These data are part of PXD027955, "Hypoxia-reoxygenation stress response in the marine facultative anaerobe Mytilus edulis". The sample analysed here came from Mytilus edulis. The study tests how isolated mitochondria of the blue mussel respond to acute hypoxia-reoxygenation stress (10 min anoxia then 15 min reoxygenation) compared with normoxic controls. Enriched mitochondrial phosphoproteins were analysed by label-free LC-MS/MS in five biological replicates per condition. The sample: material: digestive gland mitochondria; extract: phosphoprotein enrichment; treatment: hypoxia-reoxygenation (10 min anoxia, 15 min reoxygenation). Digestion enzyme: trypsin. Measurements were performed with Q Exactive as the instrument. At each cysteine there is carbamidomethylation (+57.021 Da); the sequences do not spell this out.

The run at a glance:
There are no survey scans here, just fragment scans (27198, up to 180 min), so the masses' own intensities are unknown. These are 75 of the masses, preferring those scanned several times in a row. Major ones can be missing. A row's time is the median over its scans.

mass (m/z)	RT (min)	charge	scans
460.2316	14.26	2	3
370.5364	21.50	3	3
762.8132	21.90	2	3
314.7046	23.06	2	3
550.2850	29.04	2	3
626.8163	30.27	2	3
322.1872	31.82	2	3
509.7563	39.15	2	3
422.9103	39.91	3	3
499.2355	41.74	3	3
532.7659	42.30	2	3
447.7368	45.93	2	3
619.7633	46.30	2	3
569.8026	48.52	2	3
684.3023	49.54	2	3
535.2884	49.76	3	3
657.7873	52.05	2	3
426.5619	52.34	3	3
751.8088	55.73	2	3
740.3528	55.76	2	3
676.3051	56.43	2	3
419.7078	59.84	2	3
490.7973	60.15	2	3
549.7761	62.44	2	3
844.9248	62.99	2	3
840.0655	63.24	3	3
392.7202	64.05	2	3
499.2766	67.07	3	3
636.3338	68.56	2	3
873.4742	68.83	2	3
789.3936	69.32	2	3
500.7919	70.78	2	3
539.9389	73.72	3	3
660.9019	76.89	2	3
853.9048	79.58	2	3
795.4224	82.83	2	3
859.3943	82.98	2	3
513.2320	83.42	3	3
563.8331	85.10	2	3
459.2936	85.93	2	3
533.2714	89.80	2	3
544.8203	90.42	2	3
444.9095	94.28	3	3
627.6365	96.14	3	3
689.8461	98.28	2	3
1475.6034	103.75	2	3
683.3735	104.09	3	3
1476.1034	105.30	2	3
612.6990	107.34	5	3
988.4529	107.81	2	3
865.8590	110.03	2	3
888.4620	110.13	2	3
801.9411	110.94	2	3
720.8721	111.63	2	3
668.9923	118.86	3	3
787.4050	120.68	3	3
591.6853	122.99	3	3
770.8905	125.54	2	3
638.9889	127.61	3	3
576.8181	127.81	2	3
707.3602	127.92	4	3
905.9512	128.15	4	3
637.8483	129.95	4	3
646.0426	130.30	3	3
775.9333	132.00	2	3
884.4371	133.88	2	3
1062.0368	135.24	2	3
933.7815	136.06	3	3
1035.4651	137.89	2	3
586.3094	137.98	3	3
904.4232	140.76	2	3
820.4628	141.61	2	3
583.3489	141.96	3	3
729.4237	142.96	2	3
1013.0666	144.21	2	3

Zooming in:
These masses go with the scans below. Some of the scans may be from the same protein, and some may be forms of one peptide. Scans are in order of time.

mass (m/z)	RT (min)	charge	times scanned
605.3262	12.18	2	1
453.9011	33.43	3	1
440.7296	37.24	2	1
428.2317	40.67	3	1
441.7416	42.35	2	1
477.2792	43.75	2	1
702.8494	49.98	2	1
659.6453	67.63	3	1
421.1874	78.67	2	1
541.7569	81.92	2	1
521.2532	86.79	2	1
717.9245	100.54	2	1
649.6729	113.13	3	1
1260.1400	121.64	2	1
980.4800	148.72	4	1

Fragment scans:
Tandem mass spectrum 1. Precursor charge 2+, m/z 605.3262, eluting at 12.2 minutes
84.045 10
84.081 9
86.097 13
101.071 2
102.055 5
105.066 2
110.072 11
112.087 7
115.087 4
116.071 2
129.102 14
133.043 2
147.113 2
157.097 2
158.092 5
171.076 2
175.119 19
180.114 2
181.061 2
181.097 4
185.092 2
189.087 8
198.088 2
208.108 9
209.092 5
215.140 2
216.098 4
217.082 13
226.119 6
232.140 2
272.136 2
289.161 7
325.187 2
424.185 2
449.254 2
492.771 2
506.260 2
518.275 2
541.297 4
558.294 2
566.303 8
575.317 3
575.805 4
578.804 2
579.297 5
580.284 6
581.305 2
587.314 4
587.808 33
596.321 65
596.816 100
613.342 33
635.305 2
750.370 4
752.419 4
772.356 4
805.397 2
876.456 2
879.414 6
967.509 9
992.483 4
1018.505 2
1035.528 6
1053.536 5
Proposed peptide: QPSQRPQVGGR
Confidence: 99%
Marked peaks: [(84.045, "Q-NH3 immonium"), (101.071, "a1"), (112.087, "R-NH3 immonium"), (129.102, "int VG-CO"), (157.097, "int VG"), (158.092, "y1-NH3"), (175.119, "y1"), (185.092, "int PS"), (198.088, "int SQ-H2O"), (208.108, "b2-H2O"), (209.092, "b2-NH3"), (216.098, "int SQ"), (226.119, "b2"), (232.140, "y2"), (272.136, "y3-NH3"), (289.161, "y3"), (325.187, "int PQV"), (424.185, "b4-NH3"), (449.254, "y8++"), (492.771, "y9++"), (518.275, "b10++"), (541.297, "y10++"), (566.303, "int PSQRP"), (579.297, "b5-H2O"), (580.284, "b5-NH3"), (596.321, "precursor-H2O++"), (596.816, "precursor-NH3++"), (613.342, "y6"), (752.419, "y7-NH3"), (805.397, "b7-NH3"), (967.509, "y9-NH3"), (1018.505, "b10-NH3"), (1035.528, "b10")]

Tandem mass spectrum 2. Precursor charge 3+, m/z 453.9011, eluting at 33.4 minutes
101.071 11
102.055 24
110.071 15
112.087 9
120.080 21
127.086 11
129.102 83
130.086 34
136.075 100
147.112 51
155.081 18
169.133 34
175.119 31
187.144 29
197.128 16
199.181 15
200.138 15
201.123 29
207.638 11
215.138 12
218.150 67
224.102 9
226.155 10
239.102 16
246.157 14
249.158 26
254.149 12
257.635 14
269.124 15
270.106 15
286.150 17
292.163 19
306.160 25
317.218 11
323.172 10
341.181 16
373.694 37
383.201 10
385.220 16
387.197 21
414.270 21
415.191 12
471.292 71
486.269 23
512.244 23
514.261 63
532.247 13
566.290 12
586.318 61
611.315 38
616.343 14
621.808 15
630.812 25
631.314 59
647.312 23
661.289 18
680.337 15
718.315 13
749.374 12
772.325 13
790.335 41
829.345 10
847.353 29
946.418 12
Proposed peptide: VEREPYDGPVAK
Confidence: 99%
Marked peaks: [(102.055, "E immonium"), (112.087, "R-NH3 immonium"), (127.086, "int GP-CO"), (129.102, "y1-H2O"), (130.086, "y1-NH3"), (136.075, "Y immonium"), (147.112, "y1"), (155.081, "int GP"), (169.133, "int PV-CO"), (197.128, "int PV"), (200.138, "y2-H2O"), (201.123, "a2"), (207.638, "y4++"), (218.150, "y2"), (254.149, "int GPV"), (257.635, "b4++"), (270.106, "int DGP"), (286.150, "int ER"), (306.160, "b5++"), (317.218, "y3"), (383.201, "int REP"), (385.220, "b3"), (414.270, "y4"), (415.191, "int ERE"), (471.292, "y5"), (486.269, "a4"), (512.244, "int EREP"), (514.261, "b4"), (566.290, "y10++"), (586.318, "y6"), (611.315, "b5"), (621.808, "y11-H2O++"), (630.812, "y11++"), (749.374, "y7"), (946.418, "b8")]

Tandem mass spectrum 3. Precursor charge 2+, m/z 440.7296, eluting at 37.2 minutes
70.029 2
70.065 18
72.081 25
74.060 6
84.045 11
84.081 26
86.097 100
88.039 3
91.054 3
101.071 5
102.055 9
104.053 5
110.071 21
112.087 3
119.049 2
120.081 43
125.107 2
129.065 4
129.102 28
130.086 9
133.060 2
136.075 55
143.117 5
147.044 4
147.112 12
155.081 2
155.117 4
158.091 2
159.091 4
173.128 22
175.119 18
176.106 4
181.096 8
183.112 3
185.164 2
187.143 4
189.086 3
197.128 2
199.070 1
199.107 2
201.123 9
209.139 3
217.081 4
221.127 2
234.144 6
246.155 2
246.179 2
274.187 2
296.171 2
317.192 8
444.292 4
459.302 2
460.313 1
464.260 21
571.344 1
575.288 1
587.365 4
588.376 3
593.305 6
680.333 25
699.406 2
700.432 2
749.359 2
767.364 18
Proposed peptide: LSSEFAAR
Confidence: 99%
Marked peaks: [(84.045, "E-H2O immonium"), (86.097, "L/I immonium"), (102.055, "E immonium"), (112.087, "R-NH3 immonium"), (120.081, "F immonium"), (158.091, "y1-NH3"), (173.128, "a2"), (175.119, "y1"), (183.112, "b2-H2O"), (189.086, "int SE-CO"), (199.070, "int SE-H2O"), (201.123, "b2"), (217.081, "int SE"), (246.155, "y2"), (317.192, "y3"), (464.260, "y4"), (575.288, "y5-H2O"), (593.305, "y5"), (680.333, "y6"), (749.359, "y7-H2O"), (767.364, "y7")]

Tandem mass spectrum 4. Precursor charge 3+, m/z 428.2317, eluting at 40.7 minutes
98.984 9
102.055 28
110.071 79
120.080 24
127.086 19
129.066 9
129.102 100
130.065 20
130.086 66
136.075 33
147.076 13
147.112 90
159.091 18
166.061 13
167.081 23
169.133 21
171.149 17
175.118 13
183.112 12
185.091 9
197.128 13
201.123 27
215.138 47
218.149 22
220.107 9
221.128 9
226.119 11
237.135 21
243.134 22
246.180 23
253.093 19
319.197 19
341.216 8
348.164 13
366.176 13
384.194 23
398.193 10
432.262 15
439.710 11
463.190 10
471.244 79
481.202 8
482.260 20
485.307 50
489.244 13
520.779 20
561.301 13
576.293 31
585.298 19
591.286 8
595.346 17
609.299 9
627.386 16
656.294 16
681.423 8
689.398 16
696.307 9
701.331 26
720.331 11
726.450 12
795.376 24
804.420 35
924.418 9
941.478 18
Proposed peptide: LEVHDKEWVK
Confidence: 99%
Marked peaks: [(102.055, "E immonium"), (110.071, "H immonium"), (129.102, "y1-H2O"), (130.086, "y1-NH3"), (147.112, "y1"), (159.091, "W immonium"), (215.138, "a2"), (237.135, "int VH"), (243.134, "b2"), (246.180, "y2"), (253.093, "int HD"), (348.164, "int EVH-H2O"), (366.176, "int EVH"), (432.262, "y3"), (471.244, "y7++"), (481.202, "int EVHD"), (520.779, "y8++"), (561.301, "y4"), (576.293, "y9-H2O++"), (585.298, "y9++"), (689.398, "y5"), (804.420, "y6"), (941.478, "y7")]

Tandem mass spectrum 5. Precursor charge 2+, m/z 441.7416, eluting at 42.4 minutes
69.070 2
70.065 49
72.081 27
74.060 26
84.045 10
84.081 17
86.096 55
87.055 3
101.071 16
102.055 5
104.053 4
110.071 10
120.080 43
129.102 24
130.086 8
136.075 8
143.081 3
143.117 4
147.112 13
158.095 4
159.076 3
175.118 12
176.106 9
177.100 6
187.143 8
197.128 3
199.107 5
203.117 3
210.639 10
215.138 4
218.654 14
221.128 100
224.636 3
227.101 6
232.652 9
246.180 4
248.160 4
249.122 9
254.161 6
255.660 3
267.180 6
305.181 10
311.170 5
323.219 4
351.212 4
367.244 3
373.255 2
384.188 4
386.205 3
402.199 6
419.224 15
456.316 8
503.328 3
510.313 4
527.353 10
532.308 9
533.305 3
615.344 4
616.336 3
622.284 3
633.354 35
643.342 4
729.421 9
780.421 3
Proposed peptide: TFTLNGTK with an M+1 precursor
Confidence: 90%
Marked peaks: [(74.060, "a1"), (84.081, "K-NH3 immonium"), (86.096, "L/I immonium"), (87.055, "N immonium"), (120.080, "F immonium"), (129.102, "y1-H2O"), (130.086, "y1-NH3"), (147.112, "y1"), (159.076, "int GT"), (187.143, "int TL-CO"), (197.128, "int TL-H2O"), (215.138, "int TL"), (221.128, "a2"), (248.160, "y2"), (249.122, "b2"), (305.181, "y3"), (386.205, "int TLNG"), (402.199, "y4-NH3"), (419.224, "y4"), (532.308, "y5"), (615.344, "y6-H2O"), (633.354, "y6"), (780.421, "y7")]

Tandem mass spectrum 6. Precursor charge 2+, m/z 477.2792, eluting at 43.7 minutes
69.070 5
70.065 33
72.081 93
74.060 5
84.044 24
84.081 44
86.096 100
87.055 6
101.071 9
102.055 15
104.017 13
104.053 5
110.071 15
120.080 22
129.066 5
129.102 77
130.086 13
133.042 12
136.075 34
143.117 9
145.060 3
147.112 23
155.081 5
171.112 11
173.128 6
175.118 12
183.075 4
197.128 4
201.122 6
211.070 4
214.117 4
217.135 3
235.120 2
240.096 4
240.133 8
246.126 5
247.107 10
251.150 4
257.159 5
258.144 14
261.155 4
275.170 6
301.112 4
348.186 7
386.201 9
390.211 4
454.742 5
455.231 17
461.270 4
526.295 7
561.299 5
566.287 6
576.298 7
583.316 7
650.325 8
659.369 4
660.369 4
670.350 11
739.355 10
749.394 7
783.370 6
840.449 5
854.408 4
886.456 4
Proposed peptide: IGLSGPPGAGK
Confidence: 90%
Marked peaks: [(70.065, "P immonium"), (84.081, "K-NH3 immonium"), (86.096, "L/I immonium"), (129.102, "y1-H2O"), (130.086, "y1-NH3"), (143.117, "a2"), (147.112, "y1"), (171.112, "b2"), (257.159, "y3-H2O"), (258.144, "y3-NH3"), (275.170, "y3"), (526.295, "y6"), (566.287, "y7-NH3"), (583.316, "y7"), (670.350, "y8"), (840.449, "y10")]

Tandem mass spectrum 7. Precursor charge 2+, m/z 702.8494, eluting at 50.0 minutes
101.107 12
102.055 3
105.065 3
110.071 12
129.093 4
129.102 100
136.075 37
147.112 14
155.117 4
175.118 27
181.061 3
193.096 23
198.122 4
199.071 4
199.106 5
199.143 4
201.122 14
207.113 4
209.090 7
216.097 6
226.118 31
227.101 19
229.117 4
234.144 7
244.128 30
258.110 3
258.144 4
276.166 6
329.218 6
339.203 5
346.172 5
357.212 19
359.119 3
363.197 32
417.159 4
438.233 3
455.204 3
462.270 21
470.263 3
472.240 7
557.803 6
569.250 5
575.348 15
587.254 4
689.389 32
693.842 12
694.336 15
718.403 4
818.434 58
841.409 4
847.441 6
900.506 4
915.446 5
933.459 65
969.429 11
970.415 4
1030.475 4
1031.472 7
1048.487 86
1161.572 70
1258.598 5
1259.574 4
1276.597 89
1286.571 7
Proposed peptide: KDIDDENLVSTR
Confidence: 99%
Marked peaks: [(101.107, "a1"), (102.055, "E immonium"), (175.118, "y1"), (201.122, "int DI-CO"), (226.118, "b2-H2O"), (227.101, "b2-NH3"), (229.117, "int DI"), (244.128, "b2"), (276.166, "y2"), (329.218, "a3"), (339.203, "b3-H2O"), (346.172, "y3-NH3"), (357.212, "b3"), (359.119, "int DEN"), (363.197, "y3"), (462.270, "y4"), (472.240, "b4"), (569.250, "b5-H2O"), (575.348, "y5"), (689.389, "y6"), (693.842, "precursor-H2O++"), (694.336, "precursor-NH3++"), (818.434, "y7"), (915.446, "y8-H2O"), (933.459, "y8"), (1030.475, "y9-H2O"), (1048.487, "y9"), (1161.572, "y10"), (1258.598, "y11-H2O"), (1259.574, "y11-NH3"), (1276.597, "y11")]

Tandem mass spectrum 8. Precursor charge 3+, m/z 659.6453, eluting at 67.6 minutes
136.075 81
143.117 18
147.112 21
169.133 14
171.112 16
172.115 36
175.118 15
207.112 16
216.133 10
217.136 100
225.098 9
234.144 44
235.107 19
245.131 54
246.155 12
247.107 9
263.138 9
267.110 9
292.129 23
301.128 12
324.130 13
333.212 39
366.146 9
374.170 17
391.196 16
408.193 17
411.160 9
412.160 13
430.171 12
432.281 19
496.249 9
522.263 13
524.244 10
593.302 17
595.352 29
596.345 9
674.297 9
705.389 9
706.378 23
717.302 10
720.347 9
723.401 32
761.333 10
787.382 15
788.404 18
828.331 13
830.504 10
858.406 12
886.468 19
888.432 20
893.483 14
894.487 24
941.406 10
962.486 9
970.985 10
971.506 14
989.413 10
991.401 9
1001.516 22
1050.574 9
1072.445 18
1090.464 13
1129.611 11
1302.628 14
Proposed peptide: MLEYHSGGNTYQYVVSK with an M+1 precursor
Confidence: 99%
Marked peaks: [(136.075, "Y immonium"), (147.112, "y1"), (216.133, "y2-H2O"), (217.136, "a2"), (225.098, "int HS"), (234.144, "y2"), (245.131, "b2"), (263.138, "int YV"), (292.129, "int YQ"), (301.128, "int YH"), (333.212, "y3"), (374.170, "b3"), (391.196, "int QYV"), (412.160, "int EYH-H2O"), (430.171, "int EYH"), (432.281, "y4"), (674.297, "b5"), (705.389, "y6-H2O"), (706.378, "y6-NH3"), (720.347, "y13++"), (723.401, "y6"), (761.333, "b6"), (886.468, "y7"), (989.413, "b9"), (1072.445, "b10-H2O"), (1090.464, "b10"), (1302.628, "y12")]

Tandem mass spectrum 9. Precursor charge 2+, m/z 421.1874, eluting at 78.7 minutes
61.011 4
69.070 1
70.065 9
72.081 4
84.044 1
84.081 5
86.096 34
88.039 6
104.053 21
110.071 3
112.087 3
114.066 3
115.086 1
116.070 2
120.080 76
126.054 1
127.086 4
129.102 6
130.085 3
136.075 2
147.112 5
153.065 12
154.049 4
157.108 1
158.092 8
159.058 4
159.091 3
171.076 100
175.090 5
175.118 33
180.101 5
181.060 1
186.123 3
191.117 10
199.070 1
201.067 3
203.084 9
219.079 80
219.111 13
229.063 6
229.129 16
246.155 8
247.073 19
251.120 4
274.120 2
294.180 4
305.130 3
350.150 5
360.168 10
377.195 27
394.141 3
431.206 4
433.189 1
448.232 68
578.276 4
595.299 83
Proposed peptide: DMFAMAR
Confidence: 99%
Marked peaks: [(88.039, "a1"), (104.053, "M immonium"), (112.087, "R-NH3 immonium"), (120.080, "F immonium"), (157.108, "y1-H2O"), (158.092, "y1-NH3"), (175.090, "int AM-CO"), (175.118, "y1"), (191.117, "int FA-CO"), (203.084, "int AM"), (219.079, "a2"), (219.111, "int FA"), (229.063, "b2-H2O"), (229.129, "y2-NH3"), (246.155, "y2"), (247.073, "b2"), (274.120, "int AMA"), (350.150, "int MFA"), (360.168, "y3-NH3"), (377.195, "y3"), (394.141, "b3"), (431.206, "y4-NH3"), (448.232, "y4"), (578.276, "y5-NH3"), (595.299, "y5")]

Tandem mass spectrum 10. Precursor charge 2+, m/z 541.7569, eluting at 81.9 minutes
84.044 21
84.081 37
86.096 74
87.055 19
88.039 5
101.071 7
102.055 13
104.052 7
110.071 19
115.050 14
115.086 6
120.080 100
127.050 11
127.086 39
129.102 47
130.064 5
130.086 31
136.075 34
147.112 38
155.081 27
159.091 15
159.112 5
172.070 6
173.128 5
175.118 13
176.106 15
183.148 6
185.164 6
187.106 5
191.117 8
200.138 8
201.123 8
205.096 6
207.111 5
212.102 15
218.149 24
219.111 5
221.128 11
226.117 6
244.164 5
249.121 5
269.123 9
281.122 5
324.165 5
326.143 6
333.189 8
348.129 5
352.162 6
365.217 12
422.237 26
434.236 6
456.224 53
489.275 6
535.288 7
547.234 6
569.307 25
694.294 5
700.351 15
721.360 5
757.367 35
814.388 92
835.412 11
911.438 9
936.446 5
Proposed peptide: GGGPGGMFGFAK
Confidence: 99%
Marked peaks: [(84.081, "K-NH3 immonium"), (87.055, "a2"), (104.052, "M immonium"), (115.050, "b2"), (120.080, "F immonium"), (127.086, "int GP-CO"), (129.102, "y1-H2O"), (130.086, "y1-NH3"), (147.112, "y1"), (155.081, "int GP"), (172.070, "b3"), (191.117, "int FA-CO"), (200.138, "y2-H2O"), (201.123, "y2-NH3"), (205.096, "int FG"), (212.102, "int GGP"), (218.149, "y2"), (219.111, "int FA"), (269.123, "b4"), (326.143, "b5"), (352.162, "int FGF"), (365.217, "y3"), (422.237, "y4"), (456.224, "y9++"), (547.234, "int PGGMFG"), (569.307, "y5"), (700.351, "y6"), (757.367, "y7"), (814.388, "y8"), (911.438, "y9")]

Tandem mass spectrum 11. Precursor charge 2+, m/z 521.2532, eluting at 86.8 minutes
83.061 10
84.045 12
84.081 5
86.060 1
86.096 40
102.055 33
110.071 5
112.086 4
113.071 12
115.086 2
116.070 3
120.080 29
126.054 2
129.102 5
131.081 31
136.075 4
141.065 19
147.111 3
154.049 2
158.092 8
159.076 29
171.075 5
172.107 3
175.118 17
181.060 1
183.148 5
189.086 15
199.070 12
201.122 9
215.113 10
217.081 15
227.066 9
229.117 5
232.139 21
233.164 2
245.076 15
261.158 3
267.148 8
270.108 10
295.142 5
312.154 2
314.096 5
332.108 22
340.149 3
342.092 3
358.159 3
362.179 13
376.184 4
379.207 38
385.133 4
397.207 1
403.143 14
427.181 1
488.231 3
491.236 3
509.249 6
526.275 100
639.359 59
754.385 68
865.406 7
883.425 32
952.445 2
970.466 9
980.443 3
Proposed peptide: ASEDIFFGR
Confidence: 99%
Marked peaks: [(84.045, "E-H2O immonium"), (86.096, "L/I immonium"), (102.055, "E immonium"), (112.086, "R-NH3 immonium"), (120.080, "F immonium"), (131.081, "a2"), (141.065, "b2-H2O"), (158.092, "y1-NH3"), (159.076, "b2"), (175.118, "y1"), (189.086, "int SE-CO"), (199.070, "int SE-H2O"), (201.122, "int DI-CO"), (215.113, "y2-NH3"), (217.081, "int SE"), (227.066, "int ED-H2O"), (229.117, "int DI"), (232.139, "y2"), (233.164, "int IF-CO"), (245.076, "int ED"), (261.158, "int IF"), (267.148, "int FF-CO"), (270.108, "b3-H2O"), (295.142, "int FF"), (314.096, "int SED-H2O"), (332.108, "int SED"), (340.149, "int EDI-H2O"), (358.159, "int EDI"), (362.179, "y3-NH3"), (376.184, "int DIF"), (379.207, "y3"), (385.133, "b4-H2O"), (403.143, "b4"), (509.249, "y4-NH3"), (526.275, "y4"), (639.359, "y5"), (754.385, "y6"), (883.425, "y7"), (952.445, "y8-H2O"), (970.466, "y8")]

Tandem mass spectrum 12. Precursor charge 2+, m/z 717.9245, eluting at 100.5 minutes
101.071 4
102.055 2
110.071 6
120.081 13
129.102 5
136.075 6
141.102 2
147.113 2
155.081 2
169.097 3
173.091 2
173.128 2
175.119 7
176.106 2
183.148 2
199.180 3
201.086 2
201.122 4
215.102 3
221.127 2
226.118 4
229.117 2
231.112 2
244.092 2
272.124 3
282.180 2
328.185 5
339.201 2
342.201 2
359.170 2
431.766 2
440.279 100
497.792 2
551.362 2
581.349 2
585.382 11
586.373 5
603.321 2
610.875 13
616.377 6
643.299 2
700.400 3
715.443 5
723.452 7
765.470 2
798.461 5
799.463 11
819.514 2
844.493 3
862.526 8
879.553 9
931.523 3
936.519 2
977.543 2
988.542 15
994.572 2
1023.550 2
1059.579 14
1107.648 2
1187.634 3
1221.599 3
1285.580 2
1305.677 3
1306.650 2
Proposed peptide: VDILDPALLRPGR
Confidence: 90%
Marked peaks: [(141.102, "int PA-CO"), (155.081, "int PG"), (169.097, "int PA"), (175.119, "y1"), (201.122, "int DI-CO"), (215.102, "b2"), (229.117, "int DI"), (282.180, "int PAL"), (328.185, "b3"), (342.201, "int DIL"), (431.766, "y8-NH3++"), (440.279, "y8++"), (497.792, "y9++"), (551.362, "int PALLR"), (581.349, "y5-NH3"), (610.875, "y11++"), (765.470, "y7-NH3"), (862.526, "y8-NH3"), (879.553, "y8"), (977.543, "y9-NH3"), (994.572, "y9")]

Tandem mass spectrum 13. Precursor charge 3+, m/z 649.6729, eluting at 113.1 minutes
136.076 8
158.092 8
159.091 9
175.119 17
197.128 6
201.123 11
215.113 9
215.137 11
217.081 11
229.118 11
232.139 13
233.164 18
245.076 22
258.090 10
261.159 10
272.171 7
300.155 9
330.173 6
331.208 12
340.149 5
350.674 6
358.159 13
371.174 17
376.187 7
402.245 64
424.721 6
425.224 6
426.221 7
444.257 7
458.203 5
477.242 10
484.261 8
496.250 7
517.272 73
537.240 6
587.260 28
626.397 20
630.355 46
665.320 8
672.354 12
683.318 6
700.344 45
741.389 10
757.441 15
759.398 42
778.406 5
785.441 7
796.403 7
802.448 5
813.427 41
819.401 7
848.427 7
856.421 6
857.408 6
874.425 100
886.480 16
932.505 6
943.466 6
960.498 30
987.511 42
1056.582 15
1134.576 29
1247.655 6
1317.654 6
Proposed peptide: KNSPCILFIDEIDAVGR
Confidence: 99%
Marked peaks: [(158.092, "y1-NH3"), (175.119, "y1"), (201.123, "int ID-CO"), (215.113, "y2-NH3"), (217.081, "int DE-CO"), (229.118, "int ID"), (232.139, "y2"), (233.164, "int LF-CO"), (245.076, "int DE"), (258.090, "int PC"), (261.159, "int LF"), (300.155, "int IDA"), (330.173, "b3"), (331.208, "y3"), (340.149, "int IDE-H2O"), (350.674, "b6++"), (358.159, "int IDE"), (371.174, "int PCI"), (376.187, "int FID"), (402.245, "y4"), (458.203, "int SPCI"), (484.261, "int PCIL"), (517.272, "y5"), (587.260, "b5"), (630.355, "y6"), (683.318, "b6-NH3"), (700.344, "b6"), (741.389, "y7-H2O"), (759.398, "y7"), (796.403, "b7-NH3"), (813.427, "b7"), (856.421, "y8-H2O"), (874.425, "y8"), (932.505, "a8"), (943.466, "b8-NH3"), (960.498, "b8"), (987.511, "y9"), (1134.576, "y10"), (1247.655, "y11"), (1317.654, "b11")]

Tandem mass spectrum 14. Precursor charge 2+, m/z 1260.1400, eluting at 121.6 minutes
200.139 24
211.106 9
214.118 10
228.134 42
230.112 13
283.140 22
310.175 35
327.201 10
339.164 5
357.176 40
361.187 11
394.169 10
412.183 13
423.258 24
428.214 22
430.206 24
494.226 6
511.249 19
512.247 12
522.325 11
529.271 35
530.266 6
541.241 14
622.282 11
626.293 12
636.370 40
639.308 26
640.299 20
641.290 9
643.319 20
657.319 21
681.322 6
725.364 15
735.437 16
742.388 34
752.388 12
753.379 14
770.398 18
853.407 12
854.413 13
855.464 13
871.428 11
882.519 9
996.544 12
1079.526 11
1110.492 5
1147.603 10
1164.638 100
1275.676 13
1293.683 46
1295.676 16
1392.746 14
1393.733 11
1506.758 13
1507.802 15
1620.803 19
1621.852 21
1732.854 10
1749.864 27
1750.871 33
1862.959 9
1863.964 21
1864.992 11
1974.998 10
Proposed peptide: NLEATQIENNVEPANFVNVIYK
Confidence: 99%
Marked peaks: [(200.139, "a2"), (211.106, "b2-NH3"), (214.118, "int NV"), (228.134, "b2"), (230.112, "int TQ"), (283.140, "int PAN"), (310.175, "y2"), (327.201, "int NVI"), (339.164, "b3-H2O"), (357.176, "b3"), (361.187, "int NFV"), (412.183, "int EPAN"), (423.258, "y3"), (428.214, "b4"), (430.206, "int PANF"), (511.249, "b5-H2O"), (522.325, "y4"), (636.370, "y5"), (639.308, "b6-H2O"), (640.299, "b6-NH3"), (643.319, "int PANFVN"), (657.319, "b6"), (735.437, "y6"), (752.388, "b7-H2O"), (753.379, "b7-NH3"), (770.398, "b7"), (996.544, "y8"), (1110.492, "b10-NH3"), (1147.603, "y10-NH3"), (1164.638, "y10"), (1275.676, "y11-H2O"), (1293.683, "y11"), (1392.746, "y12"), (1732.854, "y15-NH3"), (1749.864, "y15"), (1750.871, "y15 iso1"), (1862.959, "y16")]

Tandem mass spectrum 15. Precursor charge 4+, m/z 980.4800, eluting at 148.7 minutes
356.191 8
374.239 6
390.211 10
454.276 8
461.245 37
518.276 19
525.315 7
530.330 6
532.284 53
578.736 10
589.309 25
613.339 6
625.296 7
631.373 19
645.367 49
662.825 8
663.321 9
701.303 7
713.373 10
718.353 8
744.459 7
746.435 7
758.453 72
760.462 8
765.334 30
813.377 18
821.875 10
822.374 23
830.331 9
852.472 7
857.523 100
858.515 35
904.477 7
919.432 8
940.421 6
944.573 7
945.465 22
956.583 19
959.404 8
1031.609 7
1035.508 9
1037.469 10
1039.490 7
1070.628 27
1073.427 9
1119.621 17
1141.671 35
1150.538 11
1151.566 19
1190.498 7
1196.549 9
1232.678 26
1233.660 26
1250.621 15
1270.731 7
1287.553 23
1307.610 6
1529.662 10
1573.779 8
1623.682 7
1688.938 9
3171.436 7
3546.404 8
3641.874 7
Proposed peptide: SFGGHSEQENTLNQLLVEMDGFNTQANVVILAATNR with an M+1 precursor
Confidence: 45%
Other possibilities: SFGGHSEQENTLNQLLVEMDGFN(deam)TQANVVILAATNR, 25%; SFGGHSEQENTLNQLLVEMDGFNTQ(deam)ANVVILAATNR, 20%
Marked peaks, taking the likeliest candidate: [(356.191, "int LNQ"), (390.211, "y3"), (461.245, "y4"), (532.284, "y5"), (578.736, "b11-H2O++"), (645.367, "y6"), (701.303, "b13++"), (758.453, "y7"), (765.334, "b14++"), (813.377, "b15-NH3++"), (821.875, "b15++"), (822.374, "b15++ iso1"), (830.331, "b8"), (857.523, "y8"), (919.432, "b17-NH3++"), (956.583, "y9"), (1070.628, "y10"), (1073.427, "b10"), (1141.671, "y11"), (1287.553, "b12"), (1529.662, "b14")]

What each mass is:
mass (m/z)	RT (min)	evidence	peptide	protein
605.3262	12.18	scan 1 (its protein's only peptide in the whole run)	QPSQRPQVGGR	non-specific serine/threonine protein kinase (A0A8S3Q152) (rests on one peptide)
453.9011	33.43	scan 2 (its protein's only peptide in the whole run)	VEREPYDGPVAK	dihydropyrimidinase (A0A8S3SMY3) (rests on one peptide)
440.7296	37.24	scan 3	LSSEFAAR	SLC25A46 (A0A8S3SI59)
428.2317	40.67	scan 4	LEVHDKEWVK	AFG3 (A0A8S3TA38)
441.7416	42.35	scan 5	TFTLNGTK with an M+1 precursor	-
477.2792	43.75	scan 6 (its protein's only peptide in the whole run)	IGLSGPPGAGK	ArgK (A0A8S3UVS9) (rests on one peptide)
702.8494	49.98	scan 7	KDIDDENLVSTR	Uncharacterized protein (A0A8S3UWB9)
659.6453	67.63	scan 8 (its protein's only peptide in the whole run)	MLEYHSGGNTYQYVVSK with an M+1 precursor	Carboxylic ester hydrolase (A0A8S3SUS3) (rests on one peptide)
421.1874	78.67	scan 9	DMFAMAR	AFG3 (A0A8S3TA38)
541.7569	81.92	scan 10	GGGPGGMFGFAK	AFG3 (A0A8S3TA38)
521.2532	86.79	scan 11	ASEDIFFGR	AFG3 (A0A8S3TA38)
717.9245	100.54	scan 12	VDILDPALLRPGR	AFG3 (A0A8S3TA38)
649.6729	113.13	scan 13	KNSPCILFIDEIDAVGR	AFG3 (A0A8S3TA38)
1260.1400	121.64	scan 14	NLEATQIENNVEPANFVNVIYK	AFG3 (A0A8S3TA38)
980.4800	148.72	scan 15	SFGGHSEQENTLNQLLVEMDGFNTQANVVILAATNR with an M+1 precursor (uncertain)	AFG3 (A0A8S3TA38)

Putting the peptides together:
- Scans 4, 9, 10, 11, 12, 13, 14 and 15: 8 peptides of AFG3 (MEDL_41288, A0A8S3TA38). These scans cover residues 1434-1443, 1471-1492, 1528-1539, 1637-1660, 1666-1714 and 1830-1838 of its 1880 residues.